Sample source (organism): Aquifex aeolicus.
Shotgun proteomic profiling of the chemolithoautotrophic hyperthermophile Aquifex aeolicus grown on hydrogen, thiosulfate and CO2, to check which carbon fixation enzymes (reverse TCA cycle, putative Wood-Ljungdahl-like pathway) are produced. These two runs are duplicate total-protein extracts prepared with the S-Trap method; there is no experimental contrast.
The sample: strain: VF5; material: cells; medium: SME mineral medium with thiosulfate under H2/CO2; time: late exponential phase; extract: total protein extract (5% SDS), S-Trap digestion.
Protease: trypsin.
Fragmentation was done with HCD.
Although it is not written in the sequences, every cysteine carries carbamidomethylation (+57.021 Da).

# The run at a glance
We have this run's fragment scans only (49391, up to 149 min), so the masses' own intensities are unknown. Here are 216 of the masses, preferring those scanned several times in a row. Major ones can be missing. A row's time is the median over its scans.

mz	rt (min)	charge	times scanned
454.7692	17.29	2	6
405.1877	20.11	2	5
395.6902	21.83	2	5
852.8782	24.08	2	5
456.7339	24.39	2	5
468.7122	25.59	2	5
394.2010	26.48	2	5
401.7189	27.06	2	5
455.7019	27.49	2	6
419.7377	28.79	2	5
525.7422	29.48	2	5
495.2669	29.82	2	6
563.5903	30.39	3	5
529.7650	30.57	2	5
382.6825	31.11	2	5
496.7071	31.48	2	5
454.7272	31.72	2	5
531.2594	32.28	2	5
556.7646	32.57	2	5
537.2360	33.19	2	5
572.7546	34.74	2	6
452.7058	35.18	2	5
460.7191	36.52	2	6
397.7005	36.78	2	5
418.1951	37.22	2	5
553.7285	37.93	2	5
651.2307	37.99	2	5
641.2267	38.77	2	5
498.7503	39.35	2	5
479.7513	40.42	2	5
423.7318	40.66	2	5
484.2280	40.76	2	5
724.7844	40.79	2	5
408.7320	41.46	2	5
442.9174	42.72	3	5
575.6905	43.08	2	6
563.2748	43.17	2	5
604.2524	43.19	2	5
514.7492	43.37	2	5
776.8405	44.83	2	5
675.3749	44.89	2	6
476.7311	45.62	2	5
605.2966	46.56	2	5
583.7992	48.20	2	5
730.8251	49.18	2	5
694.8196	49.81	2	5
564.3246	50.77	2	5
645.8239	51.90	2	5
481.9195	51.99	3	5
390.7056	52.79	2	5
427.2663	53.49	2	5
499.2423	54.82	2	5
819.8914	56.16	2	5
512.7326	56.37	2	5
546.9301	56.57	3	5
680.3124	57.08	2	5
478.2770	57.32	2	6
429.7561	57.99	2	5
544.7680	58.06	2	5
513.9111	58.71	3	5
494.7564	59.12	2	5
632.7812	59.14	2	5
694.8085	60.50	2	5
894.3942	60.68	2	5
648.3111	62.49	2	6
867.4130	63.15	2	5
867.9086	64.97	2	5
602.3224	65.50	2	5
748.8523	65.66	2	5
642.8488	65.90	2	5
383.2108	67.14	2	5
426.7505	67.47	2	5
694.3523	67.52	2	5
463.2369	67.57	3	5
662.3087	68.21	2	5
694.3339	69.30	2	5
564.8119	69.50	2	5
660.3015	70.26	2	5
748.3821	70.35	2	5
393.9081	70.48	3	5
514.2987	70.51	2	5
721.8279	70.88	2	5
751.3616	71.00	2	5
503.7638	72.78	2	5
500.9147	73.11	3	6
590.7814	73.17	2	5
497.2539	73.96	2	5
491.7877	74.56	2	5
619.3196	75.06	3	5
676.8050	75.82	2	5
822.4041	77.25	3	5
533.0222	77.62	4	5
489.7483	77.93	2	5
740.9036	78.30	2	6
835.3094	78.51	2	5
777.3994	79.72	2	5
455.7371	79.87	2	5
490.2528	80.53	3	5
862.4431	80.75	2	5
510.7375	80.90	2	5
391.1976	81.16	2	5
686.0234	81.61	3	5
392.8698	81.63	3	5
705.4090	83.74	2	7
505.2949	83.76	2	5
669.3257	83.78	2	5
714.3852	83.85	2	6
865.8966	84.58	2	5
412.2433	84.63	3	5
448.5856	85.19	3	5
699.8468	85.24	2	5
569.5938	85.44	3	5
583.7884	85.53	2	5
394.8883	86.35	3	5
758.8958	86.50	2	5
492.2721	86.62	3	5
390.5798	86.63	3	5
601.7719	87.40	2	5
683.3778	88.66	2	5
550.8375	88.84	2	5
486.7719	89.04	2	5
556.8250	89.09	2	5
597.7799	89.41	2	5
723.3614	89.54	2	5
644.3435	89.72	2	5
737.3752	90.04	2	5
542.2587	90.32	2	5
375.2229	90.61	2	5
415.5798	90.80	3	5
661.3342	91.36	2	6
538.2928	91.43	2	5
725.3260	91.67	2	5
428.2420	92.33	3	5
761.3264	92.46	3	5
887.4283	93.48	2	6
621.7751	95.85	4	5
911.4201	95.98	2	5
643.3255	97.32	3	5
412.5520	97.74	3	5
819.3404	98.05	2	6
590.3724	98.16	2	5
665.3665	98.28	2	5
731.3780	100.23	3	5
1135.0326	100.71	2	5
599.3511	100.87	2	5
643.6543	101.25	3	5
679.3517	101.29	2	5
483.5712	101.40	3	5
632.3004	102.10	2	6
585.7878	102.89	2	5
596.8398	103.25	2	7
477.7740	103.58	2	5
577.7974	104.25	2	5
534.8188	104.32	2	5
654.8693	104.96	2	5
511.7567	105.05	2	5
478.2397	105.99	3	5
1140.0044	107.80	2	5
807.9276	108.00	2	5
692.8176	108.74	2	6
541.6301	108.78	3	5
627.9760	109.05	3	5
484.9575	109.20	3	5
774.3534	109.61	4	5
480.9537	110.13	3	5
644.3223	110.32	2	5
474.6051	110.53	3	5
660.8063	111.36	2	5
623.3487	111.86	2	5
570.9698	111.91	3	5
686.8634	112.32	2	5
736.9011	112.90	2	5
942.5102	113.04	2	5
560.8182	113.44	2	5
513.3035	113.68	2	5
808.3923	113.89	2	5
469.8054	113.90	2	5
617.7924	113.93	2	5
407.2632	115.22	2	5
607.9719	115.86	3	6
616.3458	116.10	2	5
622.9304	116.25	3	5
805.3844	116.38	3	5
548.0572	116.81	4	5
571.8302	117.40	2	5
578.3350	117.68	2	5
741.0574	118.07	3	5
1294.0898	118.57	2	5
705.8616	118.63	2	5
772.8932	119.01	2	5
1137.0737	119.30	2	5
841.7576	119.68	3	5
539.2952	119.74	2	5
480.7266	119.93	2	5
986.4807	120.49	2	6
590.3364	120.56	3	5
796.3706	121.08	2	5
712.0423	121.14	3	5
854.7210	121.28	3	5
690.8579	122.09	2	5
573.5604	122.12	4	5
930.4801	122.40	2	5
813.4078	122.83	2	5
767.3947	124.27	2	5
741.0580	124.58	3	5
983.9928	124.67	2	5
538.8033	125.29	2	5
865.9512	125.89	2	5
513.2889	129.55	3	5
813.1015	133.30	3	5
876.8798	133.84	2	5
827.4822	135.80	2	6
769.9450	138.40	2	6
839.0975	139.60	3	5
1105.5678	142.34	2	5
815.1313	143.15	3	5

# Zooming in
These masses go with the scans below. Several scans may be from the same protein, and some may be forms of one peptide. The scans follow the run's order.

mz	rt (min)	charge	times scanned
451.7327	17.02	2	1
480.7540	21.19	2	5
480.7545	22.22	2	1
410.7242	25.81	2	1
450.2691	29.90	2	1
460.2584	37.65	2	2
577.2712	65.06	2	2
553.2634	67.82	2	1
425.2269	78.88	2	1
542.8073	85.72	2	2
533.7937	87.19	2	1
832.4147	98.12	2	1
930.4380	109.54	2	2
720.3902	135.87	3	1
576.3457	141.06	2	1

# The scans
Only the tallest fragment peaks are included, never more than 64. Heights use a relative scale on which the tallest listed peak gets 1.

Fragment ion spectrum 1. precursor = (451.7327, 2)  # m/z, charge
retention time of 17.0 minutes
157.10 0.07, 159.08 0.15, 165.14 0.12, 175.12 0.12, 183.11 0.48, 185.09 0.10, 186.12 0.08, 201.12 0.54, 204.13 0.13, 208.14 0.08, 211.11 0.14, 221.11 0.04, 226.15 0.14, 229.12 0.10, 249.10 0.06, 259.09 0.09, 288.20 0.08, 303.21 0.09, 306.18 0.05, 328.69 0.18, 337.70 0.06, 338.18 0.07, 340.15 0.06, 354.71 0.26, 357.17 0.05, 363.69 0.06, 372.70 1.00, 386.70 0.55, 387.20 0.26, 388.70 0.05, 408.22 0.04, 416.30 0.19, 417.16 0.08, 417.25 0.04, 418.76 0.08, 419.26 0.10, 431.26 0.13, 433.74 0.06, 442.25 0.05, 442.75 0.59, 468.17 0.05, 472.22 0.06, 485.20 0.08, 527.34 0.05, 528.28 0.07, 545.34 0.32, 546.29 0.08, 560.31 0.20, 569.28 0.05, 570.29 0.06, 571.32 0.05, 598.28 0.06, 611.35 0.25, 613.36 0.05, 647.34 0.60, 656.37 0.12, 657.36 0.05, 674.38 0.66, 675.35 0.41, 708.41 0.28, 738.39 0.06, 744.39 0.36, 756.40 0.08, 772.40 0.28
Fragment matches:
y4	431.26
y5 +E	560.31
y6 +S	647.34
y7 +P	744.39
y7^2	372.70
b2 +AS	159.08
y7-H2O^2	363.69
int(PSEGN)	485.20
int(PSEGNI)	598.28
Putative IDs:
1) ASPSEGNIK - 0.95

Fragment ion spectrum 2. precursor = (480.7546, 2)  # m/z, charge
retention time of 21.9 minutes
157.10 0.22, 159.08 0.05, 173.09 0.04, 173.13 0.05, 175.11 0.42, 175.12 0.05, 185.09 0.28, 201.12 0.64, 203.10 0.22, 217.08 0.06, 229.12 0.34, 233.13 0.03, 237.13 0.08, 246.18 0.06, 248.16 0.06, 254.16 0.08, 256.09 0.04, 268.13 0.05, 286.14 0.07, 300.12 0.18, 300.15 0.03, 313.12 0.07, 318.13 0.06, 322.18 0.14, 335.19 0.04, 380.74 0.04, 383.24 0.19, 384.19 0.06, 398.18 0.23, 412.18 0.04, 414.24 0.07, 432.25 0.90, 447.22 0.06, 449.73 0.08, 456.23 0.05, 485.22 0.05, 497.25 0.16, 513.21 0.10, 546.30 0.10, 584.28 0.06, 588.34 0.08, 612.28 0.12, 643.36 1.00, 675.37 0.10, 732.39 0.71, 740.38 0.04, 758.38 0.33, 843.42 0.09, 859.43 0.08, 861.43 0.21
Fragment matches:
y2 +TK	248.16
y3 +S	335.19
y4 +P	432.25
y6 +GV	588.34
y7 +S	675.37
y8 +G	732.39
y9 +E	861.43
b2 +VE	229.12
b3 +G	286.14
y4-H2O	414.24
y9-H2O	843.42
b3-H2O	268.13
b5-H2O	412.18
a2	201.12
int(GV)	157.10
int(PS)	185.09
Putative IDs:
1) VEGSGVPSTK - 0.99
Likely interfering peptide: TTDPYHVK (2+, m/z 480.74): b2 203.10, y2 246.18, b3 318.13, y3 383.24, y4 546.30, y5 643.36, y6 758.38, y7 859.43

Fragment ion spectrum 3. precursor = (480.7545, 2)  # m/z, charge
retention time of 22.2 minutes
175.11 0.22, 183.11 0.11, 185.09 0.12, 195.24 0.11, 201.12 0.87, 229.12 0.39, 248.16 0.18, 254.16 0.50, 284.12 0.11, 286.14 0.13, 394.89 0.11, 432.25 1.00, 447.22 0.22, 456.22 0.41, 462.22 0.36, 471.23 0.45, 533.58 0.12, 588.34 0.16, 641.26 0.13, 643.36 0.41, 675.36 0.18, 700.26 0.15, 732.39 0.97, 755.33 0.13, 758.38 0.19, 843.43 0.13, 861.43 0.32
The same precursor as scan 2 and at about the same time. Shared peaks include that scan's b2, b3, y2, y4, y6, y7, y8 and y9.
Fragment matches:
y2 +TK	248.16
y4 +PS	432.25
y6 +GV	588.34
y7 +S	675.36
y8 +G	732.39
y9 +E	861.43
b2 +VE	229.12
b3 +G	286.14
y9-H2O	843.43
a2	201.12
int(PS)	185.09
Putative IDs:
1) VEGSGVPSTK - 0.99

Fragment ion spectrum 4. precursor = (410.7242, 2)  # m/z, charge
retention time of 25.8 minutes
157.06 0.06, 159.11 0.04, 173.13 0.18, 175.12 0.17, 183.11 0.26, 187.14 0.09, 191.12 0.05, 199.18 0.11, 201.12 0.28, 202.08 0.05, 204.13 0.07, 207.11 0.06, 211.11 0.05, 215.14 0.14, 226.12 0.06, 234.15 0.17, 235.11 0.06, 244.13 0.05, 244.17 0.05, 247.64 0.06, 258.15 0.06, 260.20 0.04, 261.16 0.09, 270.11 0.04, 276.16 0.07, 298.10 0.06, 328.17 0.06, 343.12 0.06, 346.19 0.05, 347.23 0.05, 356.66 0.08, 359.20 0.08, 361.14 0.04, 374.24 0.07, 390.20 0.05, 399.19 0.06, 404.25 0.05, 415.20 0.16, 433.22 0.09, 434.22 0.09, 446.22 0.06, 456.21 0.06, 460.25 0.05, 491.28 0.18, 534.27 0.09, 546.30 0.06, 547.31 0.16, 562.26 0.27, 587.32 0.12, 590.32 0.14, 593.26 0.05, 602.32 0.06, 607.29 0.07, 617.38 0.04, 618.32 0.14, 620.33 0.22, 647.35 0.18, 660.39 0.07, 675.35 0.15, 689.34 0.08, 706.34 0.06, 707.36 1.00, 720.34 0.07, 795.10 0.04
Fragment matches:
y2 +SK	234.15
y3 +I	347.23
y4 +G	404.25
y5 +S	491.28
y6 +E	620.33
y7 +S	707.36
b2 +IS	201.12
y6-H2O	602.32
y7-H2O	689.34
b2-H2O	183.11
b4-H2O	399.19
b5-H2O	456.21
a2	173.13
int(SGI)	258.15
int(SESG)	361.14
Putative IDs:
1) ISESGISK - 0.99

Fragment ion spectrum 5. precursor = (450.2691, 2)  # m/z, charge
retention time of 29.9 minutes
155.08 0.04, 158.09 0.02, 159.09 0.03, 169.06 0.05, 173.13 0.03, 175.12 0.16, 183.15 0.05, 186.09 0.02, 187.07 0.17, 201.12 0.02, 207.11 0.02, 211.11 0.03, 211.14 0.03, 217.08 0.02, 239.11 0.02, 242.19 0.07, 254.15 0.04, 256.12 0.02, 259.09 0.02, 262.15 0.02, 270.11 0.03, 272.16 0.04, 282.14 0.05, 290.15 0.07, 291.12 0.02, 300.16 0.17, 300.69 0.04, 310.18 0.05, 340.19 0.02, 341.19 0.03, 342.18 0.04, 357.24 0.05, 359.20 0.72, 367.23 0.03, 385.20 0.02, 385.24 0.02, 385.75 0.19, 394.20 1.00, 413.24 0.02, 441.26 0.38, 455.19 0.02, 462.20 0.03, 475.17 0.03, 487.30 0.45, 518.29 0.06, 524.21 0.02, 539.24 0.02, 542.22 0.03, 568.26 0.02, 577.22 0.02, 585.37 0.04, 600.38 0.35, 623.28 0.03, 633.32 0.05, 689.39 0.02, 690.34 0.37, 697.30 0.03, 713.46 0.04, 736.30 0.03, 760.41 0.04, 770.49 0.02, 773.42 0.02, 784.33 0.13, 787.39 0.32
Fragment matches:
y1 +R	175.12
y2 +S	262.15
y3 +P	359.20
y4 +K	487.30
y5 +L	600.38
y5^2	300.69
y6 +L	713.46
y6^2	357.24
y7 +G	770.49
y7^2	385.75
b2 +EG	187.07
b3 +L	300.16
b4 +L	413.24
y1-NH3	158.09
y3-H2O	341.19
y3-NH3	342.18
b2-H2O	169.06
b3-H2O	282.14
a3	272.16
a4	385.24
precursor-H2O^2	441.26
int(LK)	242.19
Putative IDs:
1) EGLLKPSR - 0.99

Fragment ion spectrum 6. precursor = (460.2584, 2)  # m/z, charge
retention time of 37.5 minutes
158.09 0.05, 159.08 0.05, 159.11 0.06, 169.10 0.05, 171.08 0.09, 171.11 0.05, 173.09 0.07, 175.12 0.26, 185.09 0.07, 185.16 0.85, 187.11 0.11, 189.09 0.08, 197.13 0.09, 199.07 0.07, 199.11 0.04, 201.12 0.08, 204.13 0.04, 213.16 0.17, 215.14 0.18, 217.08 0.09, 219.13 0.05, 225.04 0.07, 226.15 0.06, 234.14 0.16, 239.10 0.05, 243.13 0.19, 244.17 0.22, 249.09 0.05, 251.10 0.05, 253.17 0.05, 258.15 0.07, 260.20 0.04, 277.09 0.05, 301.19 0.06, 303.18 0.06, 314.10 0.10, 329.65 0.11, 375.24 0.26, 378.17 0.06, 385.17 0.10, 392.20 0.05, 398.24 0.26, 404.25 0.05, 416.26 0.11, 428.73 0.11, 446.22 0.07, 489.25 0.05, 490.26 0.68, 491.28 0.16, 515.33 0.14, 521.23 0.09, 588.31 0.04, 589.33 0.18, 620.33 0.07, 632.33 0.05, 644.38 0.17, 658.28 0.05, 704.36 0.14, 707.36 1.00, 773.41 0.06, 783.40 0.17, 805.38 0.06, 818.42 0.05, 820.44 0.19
Relative to scan 4, the neutral mass is about 99.07 Da heavier. Recurring here: that scan's y2, y4, y5, y6 and y7.
Fragment matches:
y2 +SK	234.14
y4 +GI	404.25
y5 +S	491.28
y6 +E	620.33
y7 +S	707.36
y8 +I	820.44
b2 +VI	213.16
b8	773.41
a2	185.16
int(SGI)	258.15
Putative IDs:
1) VISESGISK - 0.99

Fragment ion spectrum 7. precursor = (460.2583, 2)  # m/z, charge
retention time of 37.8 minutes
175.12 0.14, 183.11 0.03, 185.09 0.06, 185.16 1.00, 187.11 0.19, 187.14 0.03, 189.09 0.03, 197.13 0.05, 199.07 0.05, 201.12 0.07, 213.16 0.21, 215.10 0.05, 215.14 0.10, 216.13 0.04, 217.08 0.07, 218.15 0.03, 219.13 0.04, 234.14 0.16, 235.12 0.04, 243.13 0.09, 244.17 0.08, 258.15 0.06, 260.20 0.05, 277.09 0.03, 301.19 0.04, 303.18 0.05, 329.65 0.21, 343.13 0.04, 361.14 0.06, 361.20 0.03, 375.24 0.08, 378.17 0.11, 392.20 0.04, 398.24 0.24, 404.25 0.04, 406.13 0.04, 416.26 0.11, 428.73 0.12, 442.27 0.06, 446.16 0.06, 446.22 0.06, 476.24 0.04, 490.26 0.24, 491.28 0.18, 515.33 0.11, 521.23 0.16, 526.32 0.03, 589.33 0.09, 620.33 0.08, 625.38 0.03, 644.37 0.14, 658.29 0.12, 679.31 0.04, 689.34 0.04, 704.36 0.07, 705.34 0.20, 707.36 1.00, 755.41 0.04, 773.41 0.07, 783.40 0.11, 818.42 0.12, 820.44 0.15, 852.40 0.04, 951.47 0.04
The same precursor as scan 6 and at about the same time. Recurring here: scan 6's b2, y2, y4, y5, y6, y7 and y8.
Fragment matches:
y2 +SK	234.14
y4 +GI	404.25
y5 +S	491.28
y6 +E	620.33
y7 +S	707.36
y8 +I	820.44
b2 +VI	213.16
y2-H2O	216.13
y7-H2O	689.34
a2	185.16
int(IS-H2O)	183.11
int(SE-CO)	189.09
int(SE-H2O)	199.07
int(IS)	201.12
int(SE)	217.08
int(SGI)	258.15
int(SESG)	361.14
Putative IDs:
1) VISESGISK - 0.99

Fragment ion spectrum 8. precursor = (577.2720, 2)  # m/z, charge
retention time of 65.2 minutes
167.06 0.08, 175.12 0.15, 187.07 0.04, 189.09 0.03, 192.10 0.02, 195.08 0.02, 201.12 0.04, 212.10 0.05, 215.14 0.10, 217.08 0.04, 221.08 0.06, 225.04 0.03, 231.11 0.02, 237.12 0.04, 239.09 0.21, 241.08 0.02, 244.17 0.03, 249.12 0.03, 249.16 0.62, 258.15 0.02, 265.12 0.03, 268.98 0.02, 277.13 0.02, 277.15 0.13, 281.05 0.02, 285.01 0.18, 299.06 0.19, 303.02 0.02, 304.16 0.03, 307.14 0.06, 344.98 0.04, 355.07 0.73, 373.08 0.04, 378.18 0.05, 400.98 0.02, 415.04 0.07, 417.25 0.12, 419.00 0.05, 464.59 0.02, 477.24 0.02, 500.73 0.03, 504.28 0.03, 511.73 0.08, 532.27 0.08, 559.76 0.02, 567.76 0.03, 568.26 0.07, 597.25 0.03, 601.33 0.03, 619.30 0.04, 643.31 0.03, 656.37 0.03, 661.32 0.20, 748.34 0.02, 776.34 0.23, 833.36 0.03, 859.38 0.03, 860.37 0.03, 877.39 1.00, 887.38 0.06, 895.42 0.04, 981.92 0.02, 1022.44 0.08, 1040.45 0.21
Fragment matches:
y1 +R	175.12
y2 +E	304.16
y3 +L	417.25
y4 +D	532.27
y5 +E	661.32
y6 +D	776.34
y7 +T	877.39
y8 +Y	1040.45
b2 +LY	277.15
y5-H2O	643.31
y7-H2O	859.38
y7-NH3	860.37
y8-H2O	1022.44
y8-H2O^2	511.73
a2	249.16
precursor-H2O^2	568.26
int(TD-CO)	189.09
int(TD)	217.08
int(YT-CO)	237.12
int(YT)	265.12
Putative IDs:
1) LYTDEDLER - 0.99

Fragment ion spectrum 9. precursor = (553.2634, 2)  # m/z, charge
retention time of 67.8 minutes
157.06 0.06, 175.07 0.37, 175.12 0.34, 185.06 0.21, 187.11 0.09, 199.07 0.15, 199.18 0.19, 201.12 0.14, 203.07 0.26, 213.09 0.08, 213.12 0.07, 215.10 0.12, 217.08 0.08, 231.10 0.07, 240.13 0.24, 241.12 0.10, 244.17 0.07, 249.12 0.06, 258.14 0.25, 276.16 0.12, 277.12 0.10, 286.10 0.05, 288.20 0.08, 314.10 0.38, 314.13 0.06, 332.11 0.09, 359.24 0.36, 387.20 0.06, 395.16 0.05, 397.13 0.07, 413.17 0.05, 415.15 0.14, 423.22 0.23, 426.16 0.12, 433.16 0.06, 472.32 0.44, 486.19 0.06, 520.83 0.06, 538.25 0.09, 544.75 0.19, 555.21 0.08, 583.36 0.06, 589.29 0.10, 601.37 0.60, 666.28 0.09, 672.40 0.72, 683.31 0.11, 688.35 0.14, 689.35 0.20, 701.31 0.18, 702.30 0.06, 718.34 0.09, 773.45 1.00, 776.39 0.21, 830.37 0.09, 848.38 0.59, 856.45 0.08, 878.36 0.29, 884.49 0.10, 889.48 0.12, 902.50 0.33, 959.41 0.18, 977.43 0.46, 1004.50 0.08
Fragment matches:
y2 +EK	276.16
y3 +F	423.22
y4 +D	538.25
y5 +Y	701.31
y6 +F	848.38
y7 +E	977.43
b2 +KE	258.14
b5 +FYD	683.31
b6 +F	830.37
b7 +E	959.41
b2-H2O	240.13
b2-NH3	241.12
b3-H2O	387.20
b5-NH3	666.28
precursor-NH3^2	544.75
int(FYD)	426.16
int(EFYD)	555.21
Putative IDs:
1) KEFYDFEK - 0.99
Likely interfering peptide: DSETAEIAIR (2+, m/z 552.78): y1 175.12, b2 203.07, y2 288.20, b3 332.11, y3 359.24, b4 433.16, y4 472.32, y5 601.37, y6 672.40, y7 773.45, y8 902.50

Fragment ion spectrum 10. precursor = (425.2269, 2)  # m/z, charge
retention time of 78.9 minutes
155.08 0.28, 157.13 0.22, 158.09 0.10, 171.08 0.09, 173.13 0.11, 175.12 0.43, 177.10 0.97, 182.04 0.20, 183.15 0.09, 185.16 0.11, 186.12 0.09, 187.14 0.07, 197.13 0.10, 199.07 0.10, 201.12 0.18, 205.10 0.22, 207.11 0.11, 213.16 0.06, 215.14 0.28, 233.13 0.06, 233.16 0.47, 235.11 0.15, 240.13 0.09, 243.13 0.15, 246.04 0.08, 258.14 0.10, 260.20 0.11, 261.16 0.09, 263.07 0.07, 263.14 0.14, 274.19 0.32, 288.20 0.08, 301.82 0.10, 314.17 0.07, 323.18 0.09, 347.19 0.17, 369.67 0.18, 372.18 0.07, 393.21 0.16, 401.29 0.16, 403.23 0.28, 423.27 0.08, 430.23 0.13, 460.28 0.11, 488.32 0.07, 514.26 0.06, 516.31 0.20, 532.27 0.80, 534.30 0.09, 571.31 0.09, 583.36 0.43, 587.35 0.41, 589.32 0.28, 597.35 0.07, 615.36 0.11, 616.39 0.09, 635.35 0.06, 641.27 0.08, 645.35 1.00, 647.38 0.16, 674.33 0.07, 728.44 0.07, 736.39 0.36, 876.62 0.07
Fragment matches:
y1 +R	175.12
y2 +V	274.19
y3 +E	403.23
y4 +E	532.27
y5 +L	645.35
y5^2	323.18
b2 +GF	205.10
y1-NH3	158.09
y4-H2O	514.26
y5-H2O^2	314.17
a2	177.10
int(LEE)	372.18
Putative IDs:
1) GFLEEVR - 0.98
Likely interfering peptide: LFELAEK (2+, m/z 425.24): b2 261.16, y3 347.19, y4 460.28, y5 589.32, y6 736.39

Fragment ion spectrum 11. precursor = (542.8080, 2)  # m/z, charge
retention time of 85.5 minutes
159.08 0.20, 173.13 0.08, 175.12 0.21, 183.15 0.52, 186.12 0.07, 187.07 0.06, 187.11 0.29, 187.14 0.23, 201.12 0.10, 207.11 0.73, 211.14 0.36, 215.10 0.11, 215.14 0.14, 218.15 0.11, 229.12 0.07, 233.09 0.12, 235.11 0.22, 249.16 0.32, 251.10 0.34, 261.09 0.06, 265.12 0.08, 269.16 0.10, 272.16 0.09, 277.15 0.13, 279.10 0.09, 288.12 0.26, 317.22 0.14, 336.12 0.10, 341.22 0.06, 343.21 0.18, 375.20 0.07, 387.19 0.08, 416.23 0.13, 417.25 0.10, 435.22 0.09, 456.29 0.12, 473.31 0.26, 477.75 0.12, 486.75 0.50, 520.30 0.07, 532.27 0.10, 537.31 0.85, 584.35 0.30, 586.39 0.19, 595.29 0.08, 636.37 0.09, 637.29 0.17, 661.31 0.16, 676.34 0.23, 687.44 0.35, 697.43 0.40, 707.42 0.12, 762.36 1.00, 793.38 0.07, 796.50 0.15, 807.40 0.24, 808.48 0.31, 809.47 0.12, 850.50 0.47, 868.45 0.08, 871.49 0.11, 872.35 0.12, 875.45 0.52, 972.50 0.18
Fragment matches:
y2 +AK	218.15
y3 +V	317.22
y5 +GV	473.31
y6 +I	586.39
y7 +T	687.44
y8 +Y	850.50
b2 +AY	235.11
y2-NH3	201.12
a2	207.11
Putative IDs:
1) AYYTIGVVAK - 0.99
Likely interfering peptide: LPTLEDLER (2+, m/z 543.29): y1 175.12, b2 211.14, y4 532.27, y5 661.31, y7 875.45, y8 972.50

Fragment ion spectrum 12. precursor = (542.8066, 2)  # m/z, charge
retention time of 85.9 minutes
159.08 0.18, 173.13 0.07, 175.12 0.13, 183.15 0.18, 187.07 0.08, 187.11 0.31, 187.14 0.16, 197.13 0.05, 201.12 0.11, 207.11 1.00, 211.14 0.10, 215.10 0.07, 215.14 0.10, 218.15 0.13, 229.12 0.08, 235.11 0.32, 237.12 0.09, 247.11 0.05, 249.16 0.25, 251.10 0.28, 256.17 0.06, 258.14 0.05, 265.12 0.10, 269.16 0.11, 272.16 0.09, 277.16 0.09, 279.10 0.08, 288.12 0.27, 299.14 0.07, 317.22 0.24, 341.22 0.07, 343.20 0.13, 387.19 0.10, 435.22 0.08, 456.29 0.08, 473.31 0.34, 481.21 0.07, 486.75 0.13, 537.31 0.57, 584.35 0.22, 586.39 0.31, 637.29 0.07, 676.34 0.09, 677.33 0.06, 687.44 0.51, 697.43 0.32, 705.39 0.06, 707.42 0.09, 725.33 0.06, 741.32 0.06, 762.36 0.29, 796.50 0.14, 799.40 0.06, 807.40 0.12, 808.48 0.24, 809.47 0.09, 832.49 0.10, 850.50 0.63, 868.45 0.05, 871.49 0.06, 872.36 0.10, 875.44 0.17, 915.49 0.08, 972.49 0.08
The same precursor as scan 11 and at about the same time. The peaks in common include that scan's b2, y2, y3, y5, y6, y7 and y8.
Fragment matches:
y2 +AK	218.15
y3 +V	317.22
y5 +GV	473.31
y6 +I	586.39
y7 +T	687.44
y8 +Y	850.50
b2 +AY	235.11
y2-NH3	201.12
y8-H2O	832.49
b4-H2O	481.21
a2	207.11
int(GVV)	256.17
int(TIG)	272.16
int(YTIG)	435.22
Putative IDs:
1) AYYTIGVVAK - 0.99

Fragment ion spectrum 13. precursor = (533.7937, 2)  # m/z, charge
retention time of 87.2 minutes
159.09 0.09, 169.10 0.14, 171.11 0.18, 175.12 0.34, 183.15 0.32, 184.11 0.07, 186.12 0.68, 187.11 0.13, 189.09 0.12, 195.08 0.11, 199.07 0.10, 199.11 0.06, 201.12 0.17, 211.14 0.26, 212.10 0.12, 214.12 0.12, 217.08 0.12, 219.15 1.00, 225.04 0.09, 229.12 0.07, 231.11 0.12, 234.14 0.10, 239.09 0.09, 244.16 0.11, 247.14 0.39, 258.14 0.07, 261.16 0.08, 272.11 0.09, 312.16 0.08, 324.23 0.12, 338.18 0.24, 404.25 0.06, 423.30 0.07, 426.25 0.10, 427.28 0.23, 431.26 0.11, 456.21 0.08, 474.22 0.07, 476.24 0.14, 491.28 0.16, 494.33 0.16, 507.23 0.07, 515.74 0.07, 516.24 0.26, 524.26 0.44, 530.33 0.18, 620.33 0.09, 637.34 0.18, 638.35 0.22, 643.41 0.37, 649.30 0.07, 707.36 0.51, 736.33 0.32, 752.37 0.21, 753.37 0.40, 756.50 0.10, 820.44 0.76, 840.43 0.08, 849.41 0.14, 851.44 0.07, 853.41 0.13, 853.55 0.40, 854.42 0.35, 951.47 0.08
Against scan 6, the neutral mass is about 147.07 Da heavier. The peaks in common include that scan's y2, y4, y5, y7 and y8.
Fragment matches:
y2 +SK	234.14
y4 +GI	404.25
y5 +S	491.28
y7 +SE	707.36
y8 +I	820.44
b2 +FV	247.14
a2	219.15
int(SGI)	258.14
Putative IDs:
1) FVISESGISK - 0.99
Likely interfering peptide: NPTDIWYR (2+, m/z 532.76): y1 175.12, b2 212.10, y2 338.18, y3 524.26, y4 637.34, y5 752.37, y6 853.41

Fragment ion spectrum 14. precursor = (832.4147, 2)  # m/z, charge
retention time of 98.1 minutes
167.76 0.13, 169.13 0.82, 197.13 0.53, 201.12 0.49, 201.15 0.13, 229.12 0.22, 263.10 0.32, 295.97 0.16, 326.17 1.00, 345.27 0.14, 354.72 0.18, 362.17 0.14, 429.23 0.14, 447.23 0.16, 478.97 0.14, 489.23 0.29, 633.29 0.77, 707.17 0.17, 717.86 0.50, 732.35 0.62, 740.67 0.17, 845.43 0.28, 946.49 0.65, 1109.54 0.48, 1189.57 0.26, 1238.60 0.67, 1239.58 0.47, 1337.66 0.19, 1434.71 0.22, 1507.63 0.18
Fragment matches:
y4	447.23
y6 +GE	633.29
y7 +V	732.35
y8 +I	845.43
y9 +T	946.49
y10 +Y	1109.54
y11 +E	1238.60
y12 +V	1337.66
y13 +P	1434.71
y13^2	717.86
b2 +EV	229.12
b3 +P	326.17
a2	201.12
int(VP-CO)	169.13
int(VP)	197.13
int(PVEY)	489.23
Putative IDs:
1) EVPVEYTIVGEGNEK selected as M+1 - 0.99

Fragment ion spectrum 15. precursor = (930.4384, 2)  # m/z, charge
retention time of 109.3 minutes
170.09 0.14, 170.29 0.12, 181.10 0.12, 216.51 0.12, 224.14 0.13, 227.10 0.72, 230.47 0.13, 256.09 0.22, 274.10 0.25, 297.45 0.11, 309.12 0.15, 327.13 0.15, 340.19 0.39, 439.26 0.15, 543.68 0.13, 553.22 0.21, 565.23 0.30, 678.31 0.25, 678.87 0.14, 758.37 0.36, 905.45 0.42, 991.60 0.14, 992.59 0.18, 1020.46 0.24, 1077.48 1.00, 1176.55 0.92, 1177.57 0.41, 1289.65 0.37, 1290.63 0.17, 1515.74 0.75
Fragment matches:
y4	565.23
y5 +L	678.31
y8 +GGI	905.45
y9 +D	1020.46
y10 +G	1077.48
y11 +V	1176.55
y12 +I	1289.65
y14 +PE	1515.74
y14^2	758.37
b3 +EGS	274.10
b3-H2O	256.09
b4-H2O	327.13
b6-H2O	553.22
int(PE)	227.10
int(PEI)	340.19
Putative IDs:
1) EGSAPEIVGDGGILCEEK - 0.99

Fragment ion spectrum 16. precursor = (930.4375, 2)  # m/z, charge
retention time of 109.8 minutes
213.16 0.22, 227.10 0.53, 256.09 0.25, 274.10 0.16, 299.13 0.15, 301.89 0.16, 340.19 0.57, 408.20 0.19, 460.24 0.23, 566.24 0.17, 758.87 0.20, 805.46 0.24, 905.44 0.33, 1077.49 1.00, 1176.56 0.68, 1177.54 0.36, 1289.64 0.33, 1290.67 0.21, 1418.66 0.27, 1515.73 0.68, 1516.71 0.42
Same precursor as scan 15. Recurring here: scan 15's b3, y8, y10, y11, y12 and y14.
Fragment matches:
y8	905.44
y10 +GD	1077.49
y11 +V	1176.56
y12 +I	1289.64
y13 +E	1418.66
y14 +P	1515.73
b3 +EGS	274.10
b3-H2O	256.09
int(IV)	213.16
int(PE)	227.10
int(PEI)	340.19
Putative IDs:
1) EGSAPEIVGDGGILCEEK - 0.90

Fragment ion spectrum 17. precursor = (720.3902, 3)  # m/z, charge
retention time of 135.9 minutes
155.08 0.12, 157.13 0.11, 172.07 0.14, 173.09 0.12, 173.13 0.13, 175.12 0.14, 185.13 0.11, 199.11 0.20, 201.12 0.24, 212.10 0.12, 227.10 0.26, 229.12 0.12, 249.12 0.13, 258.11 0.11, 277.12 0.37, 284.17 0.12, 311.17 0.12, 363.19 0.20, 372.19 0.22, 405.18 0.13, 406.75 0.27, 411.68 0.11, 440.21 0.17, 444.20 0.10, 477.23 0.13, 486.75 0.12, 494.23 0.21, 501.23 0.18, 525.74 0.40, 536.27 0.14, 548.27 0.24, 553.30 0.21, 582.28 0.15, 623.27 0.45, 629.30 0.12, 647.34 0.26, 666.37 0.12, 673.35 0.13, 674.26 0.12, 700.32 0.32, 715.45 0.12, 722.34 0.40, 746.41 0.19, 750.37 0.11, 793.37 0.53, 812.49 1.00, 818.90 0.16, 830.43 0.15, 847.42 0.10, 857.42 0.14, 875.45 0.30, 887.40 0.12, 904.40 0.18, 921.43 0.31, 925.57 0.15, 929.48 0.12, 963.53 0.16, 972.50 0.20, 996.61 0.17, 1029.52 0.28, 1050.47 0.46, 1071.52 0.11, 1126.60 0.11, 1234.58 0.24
Fragment matches:
y7	812.49
y7^2	406.75
y8 +L	925.57
y9 +A	996.61
b6^2	411.68
b7 +V	921.43
b8 +E	1050.47
b8^2	525.74
b9^2 +I	582.28
b10 +A	1234.58
b7-NH3	904.40
int(PNV)	311.17
int(PNVE)	440.21
int(PNVEL)	553.30
Putative IDs:
1) YPFYHNVEIALPNVELLK - 0.90
Likely interfering peptide: FTM[+15.9949]FMPSFQGPEVVASAGDK (3+, m/z 721.34): b2 249.12, y5 477.23, y6 548.27, y7 647.34, y8 746.41, y9 875.45, y10 972.50, y11 1029.52

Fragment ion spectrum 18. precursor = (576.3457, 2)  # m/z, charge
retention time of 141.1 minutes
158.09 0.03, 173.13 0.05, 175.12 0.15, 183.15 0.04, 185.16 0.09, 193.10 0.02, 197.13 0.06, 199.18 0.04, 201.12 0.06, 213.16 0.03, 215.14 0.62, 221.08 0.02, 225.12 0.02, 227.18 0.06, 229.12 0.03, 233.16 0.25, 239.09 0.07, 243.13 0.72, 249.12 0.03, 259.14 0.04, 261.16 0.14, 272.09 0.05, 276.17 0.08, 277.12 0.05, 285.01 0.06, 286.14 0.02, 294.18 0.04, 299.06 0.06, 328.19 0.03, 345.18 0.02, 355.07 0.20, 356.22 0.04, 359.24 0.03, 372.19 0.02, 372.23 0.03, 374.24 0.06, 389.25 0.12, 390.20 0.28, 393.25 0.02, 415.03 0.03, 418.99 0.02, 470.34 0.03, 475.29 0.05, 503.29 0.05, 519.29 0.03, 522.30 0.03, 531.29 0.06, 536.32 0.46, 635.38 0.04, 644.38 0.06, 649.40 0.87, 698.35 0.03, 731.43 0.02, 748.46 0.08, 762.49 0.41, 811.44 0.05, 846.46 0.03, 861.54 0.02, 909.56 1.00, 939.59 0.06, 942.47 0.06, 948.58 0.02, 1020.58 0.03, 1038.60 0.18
Fragment matches:
y1 +R	175.12
y2 +T	276.17
y3 +L	389.25
y4 +F	536.32
y5 +L	649.40
y6 +I	762.49
y7 +F	909.56
y8 +E	1038.60
b2 +LE	243.13
b3 +F	390.20
b4 +I	503.29
y1-NH3	158.09
y2-NH3	259.14
y3-NH3	372.23
y4-NH3	519.29
y8-H2O	1020.58
b2-H2O	225.12
b3-H2O	372.19
a2	215.14
a4	475.29
int(IL-CO)	199.18
int(IL)	227.18
int(FI-CO)	233.16
int(EF-CO)	249.12
int(FI)	261.16
int(EF)	277.12
int(FIL)	374.24
Putative IDs:
1) LEFILFLTR - 0.99

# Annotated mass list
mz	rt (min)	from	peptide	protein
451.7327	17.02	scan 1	ASPSEGNIK	trpC
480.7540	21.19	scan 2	VEGSGVPSTK	hisB
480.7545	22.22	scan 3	VEGSGVPSTK	hisB
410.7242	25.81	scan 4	ISESGISK	trpC
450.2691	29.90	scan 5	EGLLKPSR	merR
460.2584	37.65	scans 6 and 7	VISESGISK	trpC
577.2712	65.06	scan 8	LYTDEDLER	merR
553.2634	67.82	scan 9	KEFYDFEK	trpC
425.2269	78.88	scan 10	GFLEEVR	trpC
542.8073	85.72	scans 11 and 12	AYYTIGVVAK	merR
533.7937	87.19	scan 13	FVISESGISK	trpC
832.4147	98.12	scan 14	EVPVEYTIVGEGNEK selected as M+1	Glycosyltransferase family 1 protein (O66840)
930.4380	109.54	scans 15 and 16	EGSAPEIVGDGGILCEEK	Glycosyltransferase family 1 protein (O66840)
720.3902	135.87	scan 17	YPFYHNVEIALPNVELLK	Glycosyltransferase family 1 protein (O66840)
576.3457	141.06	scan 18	LEFILFLTR	merR

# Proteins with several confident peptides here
- Scans 1, 4, 6, 7, 9, 10 and 13: 6 peptides of Indole-3-glycerol phosphate synthase (trpC, O67657). These scans cover residues 2-8, 33-40, 56-64 and 211-220 of its 257 residues.
- Scans 5, 8, 11, 12 and 18: 4 peptides of Transcriptional regulator (MerR family) (merR, O66920). These scans cover residues 6-15, 30-37 and 44-61 of its 136 residues.
- Scans 14, 15, 16 and 17: 3 peptides of Glycosyltransferase family 1 protein (aq_572, O66840). These scans cover residues 59-76, 217-231 and 294-311 of its 366 residues.